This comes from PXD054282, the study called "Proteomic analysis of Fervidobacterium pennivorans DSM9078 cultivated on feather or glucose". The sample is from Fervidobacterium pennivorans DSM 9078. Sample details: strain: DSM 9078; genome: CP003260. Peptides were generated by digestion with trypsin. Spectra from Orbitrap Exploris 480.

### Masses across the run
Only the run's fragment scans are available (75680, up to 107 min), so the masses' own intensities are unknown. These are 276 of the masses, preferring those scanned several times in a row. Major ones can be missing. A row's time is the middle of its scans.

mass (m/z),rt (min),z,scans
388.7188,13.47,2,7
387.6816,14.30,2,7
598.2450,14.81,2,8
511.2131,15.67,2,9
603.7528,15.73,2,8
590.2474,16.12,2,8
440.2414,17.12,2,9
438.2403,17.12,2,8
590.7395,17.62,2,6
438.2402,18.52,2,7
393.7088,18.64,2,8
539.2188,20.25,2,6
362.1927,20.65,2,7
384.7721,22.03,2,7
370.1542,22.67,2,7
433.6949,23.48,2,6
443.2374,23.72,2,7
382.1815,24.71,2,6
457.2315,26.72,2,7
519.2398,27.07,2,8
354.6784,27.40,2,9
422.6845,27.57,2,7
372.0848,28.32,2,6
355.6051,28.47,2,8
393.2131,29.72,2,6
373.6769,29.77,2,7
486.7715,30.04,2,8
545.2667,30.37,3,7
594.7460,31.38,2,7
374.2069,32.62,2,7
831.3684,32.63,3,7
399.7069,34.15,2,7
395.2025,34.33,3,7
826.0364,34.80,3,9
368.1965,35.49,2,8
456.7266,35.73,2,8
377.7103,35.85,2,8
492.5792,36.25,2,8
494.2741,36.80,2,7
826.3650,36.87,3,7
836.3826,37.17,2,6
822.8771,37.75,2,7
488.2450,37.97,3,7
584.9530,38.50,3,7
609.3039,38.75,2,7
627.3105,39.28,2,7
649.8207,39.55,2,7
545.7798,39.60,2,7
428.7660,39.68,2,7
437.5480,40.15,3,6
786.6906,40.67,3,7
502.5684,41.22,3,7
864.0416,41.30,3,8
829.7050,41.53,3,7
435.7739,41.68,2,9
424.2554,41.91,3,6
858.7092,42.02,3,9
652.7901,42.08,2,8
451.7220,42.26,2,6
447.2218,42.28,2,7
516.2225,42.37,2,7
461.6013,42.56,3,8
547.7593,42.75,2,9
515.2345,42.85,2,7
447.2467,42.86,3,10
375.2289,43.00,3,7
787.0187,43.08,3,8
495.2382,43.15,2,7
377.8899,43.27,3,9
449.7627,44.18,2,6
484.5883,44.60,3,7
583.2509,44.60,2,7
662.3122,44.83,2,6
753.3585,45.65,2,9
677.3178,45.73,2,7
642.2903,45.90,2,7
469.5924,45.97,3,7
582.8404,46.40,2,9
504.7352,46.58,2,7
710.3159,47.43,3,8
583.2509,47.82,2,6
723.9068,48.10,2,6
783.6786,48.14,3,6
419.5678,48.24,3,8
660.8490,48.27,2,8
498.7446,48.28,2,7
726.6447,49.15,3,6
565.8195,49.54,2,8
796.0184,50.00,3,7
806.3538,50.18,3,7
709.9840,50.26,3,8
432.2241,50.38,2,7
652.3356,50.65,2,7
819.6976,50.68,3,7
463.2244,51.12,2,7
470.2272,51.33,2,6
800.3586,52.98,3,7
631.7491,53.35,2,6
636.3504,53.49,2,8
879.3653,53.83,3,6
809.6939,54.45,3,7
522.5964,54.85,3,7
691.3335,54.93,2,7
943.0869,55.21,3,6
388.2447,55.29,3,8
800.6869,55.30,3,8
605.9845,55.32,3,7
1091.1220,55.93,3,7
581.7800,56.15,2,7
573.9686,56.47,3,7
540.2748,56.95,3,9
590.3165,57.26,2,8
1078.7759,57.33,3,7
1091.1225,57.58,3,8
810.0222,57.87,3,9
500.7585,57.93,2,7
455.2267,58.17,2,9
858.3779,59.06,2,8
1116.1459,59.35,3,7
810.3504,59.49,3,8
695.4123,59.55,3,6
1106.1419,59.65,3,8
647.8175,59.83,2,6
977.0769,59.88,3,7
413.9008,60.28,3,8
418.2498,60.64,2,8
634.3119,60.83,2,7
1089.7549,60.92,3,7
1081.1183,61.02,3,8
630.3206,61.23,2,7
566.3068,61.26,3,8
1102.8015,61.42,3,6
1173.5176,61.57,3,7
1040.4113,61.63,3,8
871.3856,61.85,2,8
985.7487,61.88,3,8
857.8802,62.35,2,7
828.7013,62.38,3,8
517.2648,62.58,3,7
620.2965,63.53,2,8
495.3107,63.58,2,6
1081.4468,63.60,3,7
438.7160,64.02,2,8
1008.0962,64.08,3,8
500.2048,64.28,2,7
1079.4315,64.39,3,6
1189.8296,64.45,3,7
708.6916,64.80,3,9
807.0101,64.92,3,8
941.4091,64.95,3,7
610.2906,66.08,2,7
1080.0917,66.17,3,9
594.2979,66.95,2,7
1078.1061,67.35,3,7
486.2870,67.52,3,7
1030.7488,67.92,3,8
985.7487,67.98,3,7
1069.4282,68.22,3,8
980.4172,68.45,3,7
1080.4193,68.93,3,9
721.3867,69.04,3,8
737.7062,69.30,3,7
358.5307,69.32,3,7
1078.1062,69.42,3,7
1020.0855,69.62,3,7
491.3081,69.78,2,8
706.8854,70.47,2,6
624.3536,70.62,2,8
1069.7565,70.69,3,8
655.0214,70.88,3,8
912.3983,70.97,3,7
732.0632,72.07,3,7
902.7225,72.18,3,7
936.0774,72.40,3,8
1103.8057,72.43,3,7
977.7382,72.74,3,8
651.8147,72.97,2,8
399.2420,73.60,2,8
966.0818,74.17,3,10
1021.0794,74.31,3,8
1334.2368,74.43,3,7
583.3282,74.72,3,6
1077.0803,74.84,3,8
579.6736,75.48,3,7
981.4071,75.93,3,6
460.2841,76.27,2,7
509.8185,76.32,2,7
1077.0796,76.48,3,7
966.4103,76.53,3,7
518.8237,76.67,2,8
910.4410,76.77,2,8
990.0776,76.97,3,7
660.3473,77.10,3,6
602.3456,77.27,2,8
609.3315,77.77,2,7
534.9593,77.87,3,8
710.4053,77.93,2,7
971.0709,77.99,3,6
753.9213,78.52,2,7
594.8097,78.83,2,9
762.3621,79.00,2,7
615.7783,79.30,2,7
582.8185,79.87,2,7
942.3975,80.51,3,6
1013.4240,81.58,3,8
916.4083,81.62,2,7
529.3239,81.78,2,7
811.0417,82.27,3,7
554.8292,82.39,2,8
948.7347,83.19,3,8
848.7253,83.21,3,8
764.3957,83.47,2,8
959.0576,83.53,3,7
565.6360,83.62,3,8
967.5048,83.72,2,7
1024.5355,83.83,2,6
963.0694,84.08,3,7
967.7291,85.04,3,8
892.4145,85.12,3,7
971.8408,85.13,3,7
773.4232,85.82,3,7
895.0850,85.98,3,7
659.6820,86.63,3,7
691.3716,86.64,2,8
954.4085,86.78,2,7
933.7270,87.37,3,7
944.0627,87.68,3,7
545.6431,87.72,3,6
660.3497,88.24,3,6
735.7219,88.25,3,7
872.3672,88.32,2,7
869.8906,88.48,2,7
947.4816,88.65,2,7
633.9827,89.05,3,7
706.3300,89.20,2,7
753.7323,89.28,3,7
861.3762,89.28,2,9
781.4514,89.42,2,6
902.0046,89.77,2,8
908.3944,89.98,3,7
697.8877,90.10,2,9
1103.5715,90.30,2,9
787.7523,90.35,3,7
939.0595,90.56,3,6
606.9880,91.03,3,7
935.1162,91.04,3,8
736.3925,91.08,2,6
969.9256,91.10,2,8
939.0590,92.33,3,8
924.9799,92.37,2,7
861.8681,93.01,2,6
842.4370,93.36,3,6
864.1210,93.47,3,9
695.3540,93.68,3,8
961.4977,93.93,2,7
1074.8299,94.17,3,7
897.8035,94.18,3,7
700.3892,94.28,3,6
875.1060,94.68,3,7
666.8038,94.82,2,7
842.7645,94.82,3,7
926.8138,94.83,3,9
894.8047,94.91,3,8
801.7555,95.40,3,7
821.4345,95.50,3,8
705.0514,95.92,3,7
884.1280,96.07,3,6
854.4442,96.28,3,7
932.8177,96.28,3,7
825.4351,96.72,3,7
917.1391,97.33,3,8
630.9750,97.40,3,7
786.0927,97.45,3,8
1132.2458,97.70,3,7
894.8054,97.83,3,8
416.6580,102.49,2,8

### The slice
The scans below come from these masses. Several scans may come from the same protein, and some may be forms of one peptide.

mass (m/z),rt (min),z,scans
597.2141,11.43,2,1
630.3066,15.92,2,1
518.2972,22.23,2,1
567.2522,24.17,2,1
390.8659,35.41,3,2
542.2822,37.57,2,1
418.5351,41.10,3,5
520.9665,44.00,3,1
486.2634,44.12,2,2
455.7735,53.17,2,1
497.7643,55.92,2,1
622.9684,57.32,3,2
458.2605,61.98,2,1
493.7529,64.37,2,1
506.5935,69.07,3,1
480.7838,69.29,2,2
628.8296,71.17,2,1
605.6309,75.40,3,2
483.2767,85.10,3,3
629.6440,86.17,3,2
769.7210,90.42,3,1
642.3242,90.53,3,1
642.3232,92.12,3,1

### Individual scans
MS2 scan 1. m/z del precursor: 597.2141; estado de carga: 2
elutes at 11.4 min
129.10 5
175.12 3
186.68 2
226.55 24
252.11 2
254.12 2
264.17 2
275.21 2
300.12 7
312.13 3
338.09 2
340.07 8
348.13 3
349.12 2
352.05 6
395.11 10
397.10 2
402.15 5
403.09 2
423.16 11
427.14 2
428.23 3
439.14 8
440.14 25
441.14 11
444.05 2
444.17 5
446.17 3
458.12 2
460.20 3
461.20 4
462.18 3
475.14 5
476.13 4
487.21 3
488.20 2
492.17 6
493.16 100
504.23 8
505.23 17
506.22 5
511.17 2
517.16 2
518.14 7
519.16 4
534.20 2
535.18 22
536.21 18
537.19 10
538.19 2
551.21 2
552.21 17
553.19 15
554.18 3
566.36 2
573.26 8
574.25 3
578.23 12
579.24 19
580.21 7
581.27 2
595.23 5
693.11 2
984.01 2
Explained peaks: none made
Best match: not identified

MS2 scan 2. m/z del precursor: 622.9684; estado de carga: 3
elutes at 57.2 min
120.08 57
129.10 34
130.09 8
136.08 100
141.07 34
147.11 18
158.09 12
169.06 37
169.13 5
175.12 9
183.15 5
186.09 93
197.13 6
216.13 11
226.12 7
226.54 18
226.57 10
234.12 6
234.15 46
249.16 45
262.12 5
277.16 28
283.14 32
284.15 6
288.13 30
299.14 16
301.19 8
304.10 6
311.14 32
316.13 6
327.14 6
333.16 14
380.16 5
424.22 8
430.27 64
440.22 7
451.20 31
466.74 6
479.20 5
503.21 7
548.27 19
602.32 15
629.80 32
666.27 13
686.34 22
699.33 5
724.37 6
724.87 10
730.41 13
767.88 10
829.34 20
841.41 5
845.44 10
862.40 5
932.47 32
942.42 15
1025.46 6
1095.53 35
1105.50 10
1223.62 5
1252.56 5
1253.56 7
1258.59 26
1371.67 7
Explained peaks:
y1 147.11
y2 234.15
y4 430.27
y6 602.32
y7 730.41
y8 845.44
y9 932.47
y9++ 466.74
y10 1095.53
y10++ 548.27
y11 1258.59
y11++ 629.80
y12 1371.67
y12++ 686.34
y13++ 767.88
y14++ 841.41
b2 186.09
b3 333.16
y1-H2O 129.10
y1-NH3 130.09
y2-H2O 216.13
b2-NH3 169.06
b3-NH3 316.13
b4-NH3 479.20
a2 158.09
int(PV-CO) 169.13
int(PV) 197.13
int(NF-CO) 234.12
int(YI-CO) 249.16
int(NF) 262.12
int(YI) 277.16
int(FY-CO) 283.14
int(YY-CO) 299.14
int(FY) 311.14
int(YY) 327.14
int(FYI) 424.22
int(YIY) 440.22
immonium F 120.08
immonium Y 136.08
Best match: ANFYIYYSDKGDPVSK 0.99
From: Polymerase/histidinol phosphatase N-terminal domain-containing protein (Ferpe_0423, H9UAM0)

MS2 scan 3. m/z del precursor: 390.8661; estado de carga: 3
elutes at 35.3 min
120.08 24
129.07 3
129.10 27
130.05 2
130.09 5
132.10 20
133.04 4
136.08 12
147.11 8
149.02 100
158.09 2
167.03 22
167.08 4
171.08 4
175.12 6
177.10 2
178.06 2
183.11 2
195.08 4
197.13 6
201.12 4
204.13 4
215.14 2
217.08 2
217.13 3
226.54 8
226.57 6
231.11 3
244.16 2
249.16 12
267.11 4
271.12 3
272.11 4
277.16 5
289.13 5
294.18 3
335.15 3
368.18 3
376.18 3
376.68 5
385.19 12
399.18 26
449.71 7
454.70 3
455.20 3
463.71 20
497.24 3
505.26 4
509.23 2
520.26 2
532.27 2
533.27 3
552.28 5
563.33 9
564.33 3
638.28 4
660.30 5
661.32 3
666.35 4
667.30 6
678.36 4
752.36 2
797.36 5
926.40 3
Explained peaks:
y1 132.10
y6++ 385.19
b2 289.13
b5 660.30
b6 797.36
b6++ 399.18
b7 926.40
b7++ 463.71
y6-H2O++ 376.18
b2-H2O 271.12
b2-NH3 272.11
b7-H2O++ 454.70
b7-NH3++ 455.20
a1 133.04
int(LEEH) 509.23
Best match: C[Carbamidomethyl]KLEEHEIL 0.98
From: DAK2 domain fusion protein YloV (Ferpe_0055, H9U9M4)

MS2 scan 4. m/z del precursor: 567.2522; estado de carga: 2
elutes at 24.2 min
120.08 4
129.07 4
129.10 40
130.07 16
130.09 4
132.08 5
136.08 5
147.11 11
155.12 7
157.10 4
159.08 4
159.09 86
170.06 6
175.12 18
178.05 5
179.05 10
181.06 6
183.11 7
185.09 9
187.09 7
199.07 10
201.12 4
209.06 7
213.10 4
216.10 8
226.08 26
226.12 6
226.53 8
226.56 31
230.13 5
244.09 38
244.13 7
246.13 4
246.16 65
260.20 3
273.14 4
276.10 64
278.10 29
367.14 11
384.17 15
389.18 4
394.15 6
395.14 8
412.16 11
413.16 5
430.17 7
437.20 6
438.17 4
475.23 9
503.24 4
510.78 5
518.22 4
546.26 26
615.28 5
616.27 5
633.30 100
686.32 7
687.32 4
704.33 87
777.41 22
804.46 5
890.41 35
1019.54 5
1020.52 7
Explained peaks:
y1 175.12
y2 246.16
y4 475.23
y5 546.26
y6 633.30
y7 704.33
y8 890.41
b2 244.09
b3 430.17
y6-H2O 615.28
y6-NH3 616.27
y7-H2O 686.32
y8-NH3++ 437.20
b2-H2O 226.08
b3-H2O 412.16
a2 216.10
int(AS) 159.08
immonium W 159.09
Best match: ENWASANDAR 0.99
From: Polymerase/histidinol phosphatase N-terminal domain-containing protein (Ferpe_0423, H9UAM0)

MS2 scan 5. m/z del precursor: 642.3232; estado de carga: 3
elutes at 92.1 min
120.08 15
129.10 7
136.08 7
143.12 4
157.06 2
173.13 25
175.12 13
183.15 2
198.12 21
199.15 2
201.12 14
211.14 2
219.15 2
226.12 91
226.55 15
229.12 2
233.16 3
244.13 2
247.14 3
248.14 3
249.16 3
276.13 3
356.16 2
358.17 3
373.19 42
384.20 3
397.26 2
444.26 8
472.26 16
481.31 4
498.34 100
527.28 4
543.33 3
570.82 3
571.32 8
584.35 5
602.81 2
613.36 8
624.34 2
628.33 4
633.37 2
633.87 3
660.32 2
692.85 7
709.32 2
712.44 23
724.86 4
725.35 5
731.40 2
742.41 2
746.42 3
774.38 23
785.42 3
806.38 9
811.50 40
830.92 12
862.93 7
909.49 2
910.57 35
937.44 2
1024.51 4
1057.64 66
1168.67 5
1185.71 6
Explained peaks:
y1 175.12
y9++ 602.81
y10++ 660.32
y11++ 724.86
y12++ 806.38
y13++ 862.93
b2 201.12
y9-CH4SO++ 570.82
y10-CH4SO++ 628.33
y11-CH4SO++ 692.85
y12-CH4SO++ 774.38
y13-CH4SO++ 830.92
a2 173.13
immonium Y 136.08
y11++ iso1 725.35
Best match: SLIYEDIM[Oxidation]EALWNRR 0.90
From: Polymerase/histidinol phosphatase N-terminal domain-containing protein (Ferpe_0423, H9UAM0)

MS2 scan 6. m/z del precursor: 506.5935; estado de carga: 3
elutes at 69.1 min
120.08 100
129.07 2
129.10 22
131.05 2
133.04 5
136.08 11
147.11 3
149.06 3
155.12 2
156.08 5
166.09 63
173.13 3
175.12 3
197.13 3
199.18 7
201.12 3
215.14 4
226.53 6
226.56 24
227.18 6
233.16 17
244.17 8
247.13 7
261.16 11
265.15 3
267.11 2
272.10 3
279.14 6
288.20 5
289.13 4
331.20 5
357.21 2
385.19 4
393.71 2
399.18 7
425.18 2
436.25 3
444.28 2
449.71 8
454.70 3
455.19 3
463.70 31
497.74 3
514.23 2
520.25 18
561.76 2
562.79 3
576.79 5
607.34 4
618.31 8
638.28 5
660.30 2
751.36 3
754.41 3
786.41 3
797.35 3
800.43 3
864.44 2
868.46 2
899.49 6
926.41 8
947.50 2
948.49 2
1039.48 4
Relative to scan 3, the neutral mass is about 347.18 Da heavier. Recurring here: scan 3's b2, b5, b6, b6++, b7 and b7++.
Explained peaks:
y1 166.09
y2 265.15
b2 289.13
b5 660.30
b6 797.35
b6++ 399.18
b7 926.41
b7++ 463.70
b8 1039.48
b8++ 520.25
b9++ 576.79
b2-NH3 272.10
b3-NH3 385.19
b4-NH3 514.23
b7-H2O++ 454.70
b7-NH3++ 455.19
b10-H2O++ 618.31
a1 133.04
int(TV-CO) 173.13
int(LT-H2O) 197.13
int(IL-CO) 199.18
int(TV) 201.12
int(LT) 215.14
int(IL) 227.18
int(EH) 267.11
immonium F 120.08
Best match: C[Carbamidomethyl]KLEEHEILTVF 0.99
From: DAK2 domain fusion protein YloV (Ferpe_0055, H9U9M4)

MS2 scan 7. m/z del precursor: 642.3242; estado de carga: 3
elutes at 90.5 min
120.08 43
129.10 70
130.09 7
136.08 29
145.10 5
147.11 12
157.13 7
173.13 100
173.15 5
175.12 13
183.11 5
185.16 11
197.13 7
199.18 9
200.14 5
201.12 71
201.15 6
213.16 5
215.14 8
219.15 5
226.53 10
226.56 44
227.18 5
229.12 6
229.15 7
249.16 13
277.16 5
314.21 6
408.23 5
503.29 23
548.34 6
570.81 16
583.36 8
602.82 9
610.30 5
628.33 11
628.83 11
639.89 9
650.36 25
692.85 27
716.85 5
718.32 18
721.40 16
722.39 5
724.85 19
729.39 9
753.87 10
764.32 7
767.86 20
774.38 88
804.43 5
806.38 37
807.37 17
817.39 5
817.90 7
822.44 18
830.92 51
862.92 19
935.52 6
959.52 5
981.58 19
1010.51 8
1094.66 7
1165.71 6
The same precursor as scan 5, but 2 min earlier. The peaks in common include scan 5's b2, y1, y9++, y11++, y12++ and y13++.
Explained peaks:
y1 175.12
y6++ 408.23
y9++ 602.82
y11++ 724.85
y12++ 806.38
y13++ 862.92
b2 201.12
b3 314.21
y9-CH4SO++ 570.81
y11-CH4SO++ 692.85
y12-CH4SO++ 774.38
y13-CH4SO++ 830.92
b2-H2O 183.11
a2 173.13
immonium Y 136.08
Best match: SLIYEDIM[Oxidation]EALWNRR 0.90
From: Polymerase/histidinol phosphatase N-terminal domain-containing protein (Ferpe_0423, H9UAM0)

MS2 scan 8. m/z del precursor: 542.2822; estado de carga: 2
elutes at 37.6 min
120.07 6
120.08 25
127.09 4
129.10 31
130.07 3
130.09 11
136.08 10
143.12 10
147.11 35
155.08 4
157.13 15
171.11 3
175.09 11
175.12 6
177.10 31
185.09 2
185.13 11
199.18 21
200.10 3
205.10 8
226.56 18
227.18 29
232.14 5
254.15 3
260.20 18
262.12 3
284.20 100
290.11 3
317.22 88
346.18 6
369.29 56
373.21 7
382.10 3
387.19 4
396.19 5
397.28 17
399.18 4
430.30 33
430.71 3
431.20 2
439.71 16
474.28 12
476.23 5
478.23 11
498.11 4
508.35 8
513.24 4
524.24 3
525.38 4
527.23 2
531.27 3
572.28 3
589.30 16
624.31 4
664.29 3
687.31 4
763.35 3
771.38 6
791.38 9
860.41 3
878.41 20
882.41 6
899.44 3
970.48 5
Explained peaks:
y1 120.07
y4 373.21
y6 624.31
y7 771.38
y8 899.44
y9 970.48
b2 185.13
y8-NH3 882.41
b7-NH3 791.38
b7-NH3++ 396.19
a2 157.13
immonium F 120.08
Best match: LAQFNHPGVT 0.85
From: Polymerase/histidinol phosphatase N-terminal domain-containing protein (Ferpe_0423, H9UAM0)

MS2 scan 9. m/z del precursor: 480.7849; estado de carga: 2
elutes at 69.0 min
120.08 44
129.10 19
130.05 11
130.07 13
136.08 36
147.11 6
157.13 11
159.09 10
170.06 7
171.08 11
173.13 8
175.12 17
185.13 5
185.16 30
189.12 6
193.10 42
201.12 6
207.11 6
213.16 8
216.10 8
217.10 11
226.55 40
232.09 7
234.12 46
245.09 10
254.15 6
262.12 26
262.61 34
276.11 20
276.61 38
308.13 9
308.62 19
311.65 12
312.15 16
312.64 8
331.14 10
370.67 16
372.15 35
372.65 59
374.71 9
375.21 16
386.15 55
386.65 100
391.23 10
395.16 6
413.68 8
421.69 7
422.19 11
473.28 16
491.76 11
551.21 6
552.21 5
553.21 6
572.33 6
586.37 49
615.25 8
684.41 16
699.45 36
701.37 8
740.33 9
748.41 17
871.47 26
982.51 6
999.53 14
Explained peaks:
y1 175.12
y4 473.28
y5 586.37
y6 699.45
b2 262.12
b3 375.21
b2-NH3 245.09
a2 234.12
immonium F 120.08
Best match: NFILALNR 0.95
From: Polymerase/histidinol phosphatase N-terminal domain-containing protein (Ferpe_0423, H9UAM0)

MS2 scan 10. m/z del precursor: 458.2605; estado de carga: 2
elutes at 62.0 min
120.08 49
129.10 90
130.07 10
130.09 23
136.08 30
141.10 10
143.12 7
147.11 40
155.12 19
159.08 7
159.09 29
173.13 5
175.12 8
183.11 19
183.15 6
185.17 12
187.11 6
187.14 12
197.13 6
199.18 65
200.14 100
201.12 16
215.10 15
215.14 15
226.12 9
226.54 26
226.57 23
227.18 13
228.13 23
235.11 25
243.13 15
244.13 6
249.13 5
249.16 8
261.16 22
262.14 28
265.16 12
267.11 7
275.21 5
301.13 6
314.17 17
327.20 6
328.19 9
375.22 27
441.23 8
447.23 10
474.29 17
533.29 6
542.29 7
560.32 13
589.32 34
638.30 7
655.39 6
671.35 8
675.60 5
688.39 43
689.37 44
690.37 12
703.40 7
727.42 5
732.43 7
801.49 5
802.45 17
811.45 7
Explained peaks:
y1 147.11
y2 262.14
y3 375.22
y4 474.29
y5 589.32
y6 688.39
b2 228.13
b3 327.20
y1-H2O 129.10
y1-NH3 130.09
y2-H2O 244.13
y6-NH3 671.35
a2 200.14
int(VDV) 314.17
int(LVD) 328.19
Best match: NLVDVLDK 0.99
From: DAK2 domain fusion protein YloV (Ferpe_0055, H9U9M4)

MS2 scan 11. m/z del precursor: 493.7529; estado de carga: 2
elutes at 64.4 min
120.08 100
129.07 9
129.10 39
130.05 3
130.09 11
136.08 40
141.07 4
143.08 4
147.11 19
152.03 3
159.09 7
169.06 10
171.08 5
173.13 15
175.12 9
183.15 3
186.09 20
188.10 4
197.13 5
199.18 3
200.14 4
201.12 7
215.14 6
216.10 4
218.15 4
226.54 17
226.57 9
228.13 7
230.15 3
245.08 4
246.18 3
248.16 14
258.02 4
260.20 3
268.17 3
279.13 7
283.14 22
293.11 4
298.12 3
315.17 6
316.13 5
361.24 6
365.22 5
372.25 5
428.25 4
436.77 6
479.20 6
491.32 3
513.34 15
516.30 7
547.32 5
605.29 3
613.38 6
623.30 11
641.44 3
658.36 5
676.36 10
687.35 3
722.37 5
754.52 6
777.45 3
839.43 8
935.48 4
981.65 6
Explained peaks:
y1 147.11
y2 248.16
y3 361.24
y4 547.32
y5 676.36
y6 839.43
y1-H2O 129.10
y1-NH3 130.09
y2-H2O 230.15
y5-H2O 658.36
a2 283.14
int(IT-H2O) 197.13
int(IT) 215.14
int(YE) 293.11
int(EW-H2O) 298.12
int(EW) 316.13
immonium F 120.08
immonium Y 136.08
immonium W 159.09
Best match: FYEWITK 0.99
From: Polymerase/histidinol phosphatase N-terminal domain-containing protein (Ferpe_0423, H9UAM0)

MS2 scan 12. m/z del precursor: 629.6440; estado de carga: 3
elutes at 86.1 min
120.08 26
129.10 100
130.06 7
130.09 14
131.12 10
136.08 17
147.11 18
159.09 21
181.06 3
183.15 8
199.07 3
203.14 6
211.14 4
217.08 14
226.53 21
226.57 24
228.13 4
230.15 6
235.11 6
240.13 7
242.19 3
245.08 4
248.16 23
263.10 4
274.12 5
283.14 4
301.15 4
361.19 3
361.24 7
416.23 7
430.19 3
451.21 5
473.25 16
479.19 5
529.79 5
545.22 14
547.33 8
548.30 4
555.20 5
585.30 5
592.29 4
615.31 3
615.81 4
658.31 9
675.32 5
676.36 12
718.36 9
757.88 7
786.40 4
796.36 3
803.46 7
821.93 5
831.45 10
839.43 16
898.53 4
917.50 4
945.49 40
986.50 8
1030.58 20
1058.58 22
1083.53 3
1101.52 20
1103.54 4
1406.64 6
Compared with scan 11, the neutral mass is about 900.42 Da heavier. The peaks in common include that scan's y1, y2, y3, y4, y5 and y6.
Explained peaks:
y1 147.11
y2 248.16
y3 361.24
y4 547.33
y5 676.36
y6 839.43
y7 986.50
y8 1101.52
y9++ 615.31
y12++ 757.88
y13++ 821.93
b2 245.08
b4 430.19
b5 545.22
b6 658.31
b7 786.40
b8++ 451.21
y1-H2O 129.10
y1-NH3 130.09
y2-H2O 230.15
y8-H2O 1083.53
a2 217.08
int(KGD) 301.15
int(YEW) 479.19
int(DFYE) 555.20
immonium F 120.08
immonium Y 136.08
immonium W 159.09
y9++ iso1 615.81
Best match: DEKGDLKDFYEWITK 0.99
From: Polymerase/histidinol phosphatase N-terminal domain-containing protein (Ferpe_0423, H9UAM0)

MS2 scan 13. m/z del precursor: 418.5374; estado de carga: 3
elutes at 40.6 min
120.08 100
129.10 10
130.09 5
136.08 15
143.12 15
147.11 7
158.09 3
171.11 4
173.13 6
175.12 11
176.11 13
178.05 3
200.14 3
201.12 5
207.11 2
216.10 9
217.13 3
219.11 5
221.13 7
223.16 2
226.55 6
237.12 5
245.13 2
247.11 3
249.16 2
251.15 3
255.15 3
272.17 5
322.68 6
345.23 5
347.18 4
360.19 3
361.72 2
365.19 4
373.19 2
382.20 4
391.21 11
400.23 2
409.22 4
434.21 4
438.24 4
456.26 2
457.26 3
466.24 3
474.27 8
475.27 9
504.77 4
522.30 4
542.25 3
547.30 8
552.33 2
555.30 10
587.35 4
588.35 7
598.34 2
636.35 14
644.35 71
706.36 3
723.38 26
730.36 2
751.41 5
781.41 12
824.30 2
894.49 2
Explained peaks:
y1 147.11
y5 730.36
y6++ 434.21
y8++ 542.25
b2 171.11
y1-H2O 129.10
y1-NH3 130.09
a2 143.12
immonium F 120.08
immonium Y 136.08
Best match: AVTDHC[Carbamidomethyl]YFLK 0.45
From: Polymerase/histidinol phosphatase N-terminal domain-containing protein (Ferpe_0423, H9UAM0), if the peptide is right

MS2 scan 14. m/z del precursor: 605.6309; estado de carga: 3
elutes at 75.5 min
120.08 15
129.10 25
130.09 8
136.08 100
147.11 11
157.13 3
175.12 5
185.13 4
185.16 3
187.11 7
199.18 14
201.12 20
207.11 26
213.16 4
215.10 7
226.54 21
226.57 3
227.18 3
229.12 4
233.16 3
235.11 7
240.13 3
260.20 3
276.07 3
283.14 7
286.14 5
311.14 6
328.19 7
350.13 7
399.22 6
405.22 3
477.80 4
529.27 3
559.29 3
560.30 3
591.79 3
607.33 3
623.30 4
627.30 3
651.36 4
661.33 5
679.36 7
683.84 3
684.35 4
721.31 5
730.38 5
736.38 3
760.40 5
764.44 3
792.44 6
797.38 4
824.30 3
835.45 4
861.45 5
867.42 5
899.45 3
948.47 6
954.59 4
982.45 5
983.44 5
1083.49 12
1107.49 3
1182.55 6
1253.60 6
Explained peaks:
y1 147.11
y2 260.20
y6 867.42
y7 982.45
y8 1083.49
y9 1182.55
y9++ 591.79
y10 1253.60
y10++ 627.30
y11++ 683.84
b2 235.11
b3 350.13
b9 948.47
y1-H2O 129.10
y1-NH3 130.09
a2 207.11
int(LA-CO) 157.13
int(LA) 185.13
int(VL-CO) 185.16
int(DV-CO) 187.11
int(VT) 201.12
int(VL) 213.16
int(DV) 215.10
int(YF-CO) 283.14
int(ADV) 286.14
int(YF) 311.14
int(DVL) 328.19
int(ADVL) 399.22
immonium F 120.08
immonium Y 136.08
y11++ iso1 684.35
Best match: YADVLAVTDHC[Carbamidomethyl]YFLK 0.99
From: Polymerase/histidinol phosphatase N-terminal domain-containing protein (Ferpe_0423, H9UAM0)
Probably co-isolated: ERFDLVTPAGLDLLKK/3 at m/z 605.68, with b5 661.33, b6 760.40, b7 861.45, y9 954.59

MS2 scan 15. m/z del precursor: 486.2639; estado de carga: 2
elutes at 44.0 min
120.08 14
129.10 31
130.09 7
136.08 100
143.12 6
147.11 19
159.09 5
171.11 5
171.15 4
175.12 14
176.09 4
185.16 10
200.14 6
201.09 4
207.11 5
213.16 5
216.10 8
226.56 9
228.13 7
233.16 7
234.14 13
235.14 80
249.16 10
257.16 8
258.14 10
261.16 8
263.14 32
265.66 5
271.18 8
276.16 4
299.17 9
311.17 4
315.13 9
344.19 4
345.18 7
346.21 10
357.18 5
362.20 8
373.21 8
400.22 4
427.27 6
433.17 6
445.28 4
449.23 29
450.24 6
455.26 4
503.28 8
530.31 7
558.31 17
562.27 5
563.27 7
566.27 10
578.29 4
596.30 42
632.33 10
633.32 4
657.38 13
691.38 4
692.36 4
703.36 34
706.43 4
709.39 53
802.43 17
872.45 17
Explained peaks:
y1 147.11
y2 234.14
y3 362.20
y4 449.23
y5 596.30
y6 709.39
y7 872.45
b2 263.14
y1-H2O 129.10
y1-NH3 130.09
y3-H2O 344.19
y3-NH3 345.18
y5-H2O 578.29
y6-H2O 691.38
y6-NH3 692.36
a2 235.14
int(SQ) 216.10
int(IF-CO) 233.16
int(IF) 261.16
immonium F 120.08
immonium Y 136.08
Best match: VYIFSQSK 0.99
From: Polymerase/histidinol phosphatase N-terminal domain-containing protein (Ferpe_0423, H9UAM0)
Probably co-isolated: MKAGGIVVAENLEK/3 at m/z 486.94, with y2 276.16, y4 503.28, b6 558.31, y5 632.33, b7 657.38, y6 703.36, y7 802.43

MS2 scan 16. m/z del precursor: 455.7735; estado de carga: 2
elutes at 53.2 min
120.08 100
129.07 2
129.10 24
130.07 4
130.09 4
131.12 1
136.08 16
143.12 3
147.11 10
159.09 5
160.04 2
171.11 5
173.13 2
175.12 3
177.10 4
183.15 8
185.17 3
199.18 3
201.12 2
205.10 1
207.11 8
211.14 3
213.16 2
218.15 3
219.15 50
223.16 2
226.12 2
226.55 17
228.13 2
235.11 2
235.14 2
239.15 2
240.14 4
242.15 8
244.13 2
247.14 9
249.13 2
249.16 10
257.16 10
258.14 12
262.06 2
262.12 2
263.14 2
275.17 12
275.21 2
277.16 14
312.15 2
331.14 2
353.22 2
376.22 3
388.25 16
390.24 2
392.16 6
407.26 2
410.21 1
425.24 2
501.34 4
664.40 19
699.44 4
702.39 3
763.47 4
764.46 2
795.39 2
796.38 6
Explained peaks:
y1 147.11
y2 275.17
y3 388.25
y4 501.34
y5 664.40
y6 763.47
b2 247.14
b3 410.21
y1-H2O 129.10
y1-NH3 130.09
y2-H2O 257.16
y2-NH3 258.14
a2 219.15
int(VY-CO) 235.14
int(IQ) 242.15
int(YI-CO) 249.16
int(VY) 263.14
int(YI) 277.16
int(VYI) 376.22
int(YII) 390.24
immonium F 120.08
immonium Y 136.08
Best match: FVYIIQK 0.99
From: Polymerase/histidinol phosphatase N-terminal domain-containing protein (Ferpe_0423, H9UAM0)

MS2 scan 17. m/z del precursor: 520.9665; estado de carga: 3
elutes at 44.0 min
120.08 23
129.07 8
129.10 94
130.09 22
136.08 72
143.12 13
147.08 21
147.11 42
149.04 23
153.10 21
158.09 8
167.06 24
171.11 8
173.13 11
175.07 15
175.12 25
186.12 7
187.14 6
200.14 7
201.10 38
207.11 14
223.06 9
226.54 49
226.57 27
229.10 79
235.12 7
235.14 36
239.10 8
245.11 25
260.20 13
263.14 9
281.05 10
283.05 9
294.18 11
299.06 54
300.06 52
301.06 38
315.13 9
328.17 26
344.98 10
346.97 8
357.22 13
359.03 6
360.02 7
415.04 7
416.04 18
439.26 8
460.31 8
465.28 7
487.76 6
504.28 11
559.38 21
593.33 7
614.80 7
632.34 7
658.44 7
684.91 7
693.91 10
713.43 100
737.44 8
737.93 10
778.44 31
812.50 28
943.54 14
Explained peaks:
y1 147.11
y2 260.20
y3++ 187.14
y4 460.31
y5 559.38
y6 658.44
y12++ 693.91
y13++ 737.44
b2 175.07
y1-H2O 129.10
y1-NH3 130.09
y12-H2O++ 684.91
a2 147.08
y13++ iso1 737.93
Best match: SSEEKVDKVVSILK 0.90
From: Metal-dependent hydrolase, beta-lactamase superfamily II (Ferpe_0562, H9UB04)

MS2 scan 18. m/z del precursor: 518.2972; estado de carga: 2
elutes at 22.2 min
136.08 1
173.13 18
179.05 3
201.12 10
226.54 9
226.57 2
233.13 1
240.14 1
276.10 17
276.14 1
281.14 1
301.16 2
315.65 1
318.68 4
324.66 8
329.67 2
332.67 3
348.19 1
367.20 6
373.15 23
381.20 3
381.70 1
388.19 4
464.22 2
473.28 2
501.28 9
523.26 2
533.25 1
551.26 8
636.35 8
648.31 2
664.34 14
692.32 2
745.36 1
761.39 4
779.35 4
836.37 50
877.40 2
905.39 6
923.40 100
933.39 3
Explained peaks: none made
Best match: no confident match

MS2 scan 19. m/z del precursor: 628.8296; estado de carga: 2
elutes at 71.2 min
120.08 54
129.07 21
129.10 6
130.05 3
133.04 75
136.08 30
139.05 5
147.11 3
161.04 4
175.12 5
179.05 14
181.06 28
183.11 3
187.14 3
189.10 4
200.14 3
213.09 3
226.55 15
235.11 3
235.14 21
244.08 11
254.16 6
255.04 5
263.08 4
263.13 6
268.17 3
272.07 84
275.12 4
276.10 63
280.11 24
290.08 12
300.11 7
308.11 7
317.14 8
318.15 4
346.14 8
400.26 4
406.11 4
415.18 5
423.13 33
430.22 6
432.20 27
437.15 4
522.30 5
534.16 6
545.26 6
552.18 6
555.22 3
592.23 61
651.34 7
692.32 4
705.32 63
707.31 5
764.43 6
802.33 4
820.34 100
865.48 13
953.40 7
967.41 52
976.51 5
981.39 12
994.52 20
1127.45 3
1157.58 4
Explained peaks:
y1 175.12
y4 522.30
y5 651.34
y6 764.43
y7 865.48
y8 994.52
y9 1157.58
b2 263.13
y8-H2O 976.51
a2 235.14
immonium F 120.08
immonium Y 136.08
Best match: VYETLEFISR 0.95
From: Polymerase/histidinol phosphatase N-terminal domain-containing protein (Ferpe_0423, H9UAM0)

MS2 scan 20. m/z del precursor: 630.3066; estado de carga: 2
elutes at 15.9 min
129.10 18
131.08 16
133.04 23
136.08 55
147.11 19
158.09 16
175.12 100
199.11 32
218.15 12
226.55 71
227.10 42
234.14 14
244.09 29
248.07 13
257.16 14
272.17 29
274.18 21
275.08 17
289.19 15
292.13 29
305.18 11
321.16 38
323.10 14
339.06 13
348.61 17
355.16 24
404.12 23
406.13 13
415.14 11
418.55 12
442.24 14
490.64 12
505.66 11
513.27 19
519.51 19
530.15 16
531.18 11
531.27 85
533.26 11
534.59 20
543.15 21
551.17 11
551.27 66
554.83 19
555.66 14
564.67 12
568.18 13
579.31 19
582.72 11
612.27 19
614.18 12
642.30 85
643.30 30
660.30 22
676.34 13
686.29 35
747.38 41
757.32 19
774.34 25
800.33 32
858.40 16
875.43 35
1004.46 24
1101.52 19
Explained peaks:
y1 147.11
y2 234.14
y3 305.18
y4 442.24
y5 513.27
y6 676.34
y7 747.38
y8 875.43
y9 1004.46
y10 1101.52
y10++ 551.27
y1-H2O 129.10
y8-NH3 858.40
a2 131.08
int(PEQ) 355.16
immonium Y 136.08
Best match: GTPEQAYAHASK 0.99
From: Polymerase/histidinol phosphatase N-terminal domain-containing protein (Ferpe_0423, H9UAM0)

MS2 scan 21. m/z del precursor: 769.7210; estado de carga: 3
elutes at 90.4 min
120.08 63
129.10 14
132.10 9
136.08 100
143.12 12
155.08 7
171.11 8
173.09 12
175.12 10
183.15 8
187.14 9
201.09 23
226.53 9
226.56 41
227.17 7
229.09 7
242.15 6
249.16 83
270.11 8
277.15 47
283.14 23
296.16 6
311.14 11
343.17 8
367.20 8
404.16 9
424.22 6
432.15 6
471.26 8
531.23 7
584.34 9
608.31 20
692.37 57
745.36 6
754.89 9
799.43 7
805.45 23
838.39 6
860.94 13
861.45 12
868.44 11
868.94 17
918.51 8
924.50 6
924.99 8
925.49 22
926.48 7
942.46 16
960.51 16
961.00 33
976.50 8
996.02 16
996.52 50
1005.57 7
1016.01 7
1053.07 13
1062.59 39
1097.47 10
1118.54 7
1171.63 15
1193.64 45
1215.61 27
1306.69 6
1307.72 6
Explained peaks:
y5 692.37
y6 805.45
y8 1005.57
y9 1062.59
y10 1193.64
y11 1306.69
y15++ 860.94
y16++ 942.46
y17++ 1016.01
b2 277.15
b3 424.22
y1-H2O 129.10
b9-NH3 1097.47
a2 249.16
int(IL) 227.17
int(NN) 229.09
int(YF-CO) 283.14
int(YF) 311.14
immonium F 120.08
immonium Y 136.08
Best match: LYFYADNNIMGSILPYREK 0.99
From: Polymerase/histidinol phosphatase N-terminal domain-containing protein (Ferpe_0423, H9UAM0)

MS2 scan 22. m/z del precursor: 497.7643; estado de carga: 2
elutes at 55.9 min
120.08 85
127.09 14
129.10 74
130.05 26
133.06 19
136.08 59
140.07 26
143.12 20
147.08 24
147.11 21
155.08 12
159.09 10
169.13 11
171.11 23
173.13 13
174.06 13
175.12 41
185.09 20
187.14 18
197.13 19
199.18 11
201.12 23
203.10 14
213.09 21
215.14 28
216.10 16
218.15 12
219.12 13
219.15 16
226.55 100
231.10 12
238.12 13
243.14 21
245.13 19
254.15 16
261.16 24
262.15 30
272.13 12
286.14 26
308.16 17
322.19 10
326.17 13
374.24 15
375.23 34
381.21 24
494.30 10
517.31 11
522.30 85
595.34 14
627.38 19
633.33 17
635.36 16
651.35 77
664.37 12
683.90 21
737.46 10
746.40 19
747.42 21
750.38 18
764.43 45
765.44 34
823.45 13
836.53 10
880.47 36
Compared with scan 19, this peptide measures about 262.13 Da lighter. The peaks in common include scan 19's y1, y4, y5 and y6.
Explained peaks:
y1 175.12
y2 262.15
y3 375.23
y4 522.30
y5 651.35
y5++ 326.17
y6 764.43
b2 231.10
y2-NH3 245.13
y5-H2O 633.33
b2-H2O 213.09
a2 203.10
immonium F 120.08
Best match: ETLEFISR 0.99
From: Polymerase/histidinol phosphatase N-terminal domain-containing protein (Ferpe_0423, H9UAM0)

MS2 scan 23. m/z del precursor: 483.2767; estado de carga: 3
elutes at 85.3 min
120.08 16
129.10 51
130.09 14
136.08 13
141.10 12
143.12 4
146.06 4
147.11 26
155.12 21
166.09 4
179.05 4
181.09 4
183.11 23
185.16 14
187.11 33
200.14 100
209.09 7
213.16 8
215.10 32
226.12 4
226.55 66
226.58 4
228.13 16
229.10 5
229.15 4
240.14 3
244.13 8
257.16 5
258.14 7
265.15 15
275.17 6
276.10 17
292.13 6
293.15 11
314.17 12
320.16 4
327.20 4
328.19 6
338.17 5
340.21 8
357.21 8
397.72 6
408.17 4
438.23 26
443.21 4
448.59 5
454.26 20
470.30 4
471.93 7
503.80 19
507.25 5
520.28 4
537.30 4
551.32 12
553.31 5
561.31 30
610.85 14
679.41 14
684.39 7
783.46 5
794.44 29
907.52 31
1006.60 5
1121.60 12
Relative to scan 10, this peptide measures about 532.30 Da heavier. The peaks in common include that scan's b2, b3 and y1. Shifted by that mass: scan 10's y2 to 794.44 (y6 here), y3 to 907.52 (y7 here), y4 to 1006.60 (y8 here), y5 to 1121.60 (y9 here).
Explained peaks:
y1 147.11
y2 275.17
y3 438.23
y4 551.32
y5 679.41
y5++ 340.21
y6 794.44
y6++ 397.72
y7 907.52
y7++ 454.26
y8 1006.60
y8++ 503.80
y9 1121.60
y9++ 561.31
y10++ 610.85
b2 228.13
b3 327.20
y1-H2O 129.10
y1-NH3 130.09
y2-H2O 257.16
y2-NH3 258.14
a2 200.14
int(LV-CO) 185.16
int(VD-CO) 187.11
int(LV) 213.16
int(VD) 215.10
int(DK) 244.13
int(YQ) 292.13
int(VDV) 314.17
int(LVD) 328.19
int(LDK) 357.21
int(DVLD) 443.21
int(LDKI) 470.30
int(DKIY) 520.28
immonium Y 136.08
Best match: NLVDVLDKIYQK 0.99
From: DAK2 domain fusion protein YloV (Ferpe_0055, H9U9M4)

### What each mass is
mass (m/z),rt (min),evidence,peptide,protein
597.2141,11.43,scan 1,unknown,-
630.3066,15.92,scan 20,GTPEQAYAHASK,Polymerase/histidinol phosphatase N-terminal domain-containing protein (H9UAM0)
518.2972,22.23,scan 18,unknown,-
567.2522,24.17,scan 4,ENWASANDAR,Polymerase/histidinol phosphatase N-terminal domain-containing protein (H9UAM0)
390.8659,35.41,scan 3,C[Carbamidomethyl]KLEEHEIL,DAK2 domain fusion protein YloV (H9U9M4)
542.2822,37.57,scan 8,LAQFNHPGVT,Polymerase/histidinol phosphatase N-terminal domain-containing protein (H9UAM0)
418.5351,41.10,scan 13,AVTDHC[Carbamidomethyl]YFLK (only a guess),"Polymerase/histidinol phosphatase N-terminal domain-containing protein (H9UAM0), if the peptide is right"
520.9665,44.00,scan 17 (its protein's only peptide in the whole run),SSEEKVDKVVSILK,"Metal-dependent hydrolase, beta-lactamase superfamily II (H9UB04) (rests on one peptide)"
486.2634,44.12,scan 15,VYIFSQSK,Polymerase/histidinol phosphatase N-terminal domain-containing protein (H9UAM0)
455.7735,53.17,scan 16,FVYIIQK,Polymerase/histidinol phosphatase N-terminal domain-containing protein (H9UAM0)
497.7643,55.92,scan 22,ETLEFISR,Polymerase/histidinol phosphatase N-terminal domain-containing protein (H9UAM0)
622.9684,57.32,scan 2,ANFYIYYSDKGDPVSK,Polymerase/histidinol phosphatase N-terminal domain-containing protein (H9UAM0)
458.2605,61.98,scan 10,NLVDVLDK,DAK2 domain fusion protein YloV (H9U9M4)
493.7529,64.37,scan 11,FYEWITK,Polymerase/histidinol phosphatase N-terminal domain-containing protein (H9UAM0)
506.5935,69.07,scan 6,C[Carbamidomethyl]KLEEHEILTVF,DAK2 domain fusion protein YloV (H9U9M4)
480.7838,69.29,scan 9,NFILALNR,Polymerase/histidinol phosphatase N-terminal domain-containing protein (H9UAM0)
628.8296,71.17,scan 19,VYETLEFISR,Polymerase/histidinol phosphatase N-terminal domain-containing protein (H9UAM0)
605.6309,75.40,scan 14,YADVLAVTDHC[Carbamidomethyl]YFLK,Polymerase/histidinol phosphatase N-terminal domain-containing protein (H9UAM0)
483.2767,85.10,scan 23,NLVDVLDKIYQK,DAK2 domain fusion protein YloV (H9U9M4)
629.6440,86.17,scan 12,DEKGDLKDFYEWITK,Polymerase/histidinol phosphatase N-terminal domain-containing protein (H9UAM0)
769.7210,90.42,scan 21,LYFYADNNIMGSILPYREK,Polymerase/histidinol phosphatase N-terminal domain-containing protein (H9UAM0)
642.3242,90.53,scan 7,SLIYEDIM[Oxidation]EALWNRR,Polymerase/histidinol phosphatase N-terminal domain-containing protein (H9UAM0)
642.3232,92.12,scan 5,SLIYEDIM[Oxidation]EALWNRR,Polymerase/histidinol phosphatase N-terminal domain-containing protein (H9UAM0)

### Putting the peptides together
- Scans 2, 4, 5, 7, 8, 9, 11, 12, 14, 15, 16, 19, 20, 21 and 22: 14 peptides of Polymerase/histidinol phosphatase N-terminal domain-containing protein (Ferpe_0423, H9UAM0). These scans cover residues 50-76, 118-142, 146-155, 195-202, 217-226, 233-247, 258-300 and 329-335 of its 781 residues. Scan 13 may belong here too.
- Scans 3, 6, 10 and 23: 4 peptides of DAK2 domain fusion protein YloV (Ferpe_0055, H9U9M4). These scans cover residues 472-495 of its 538 residues.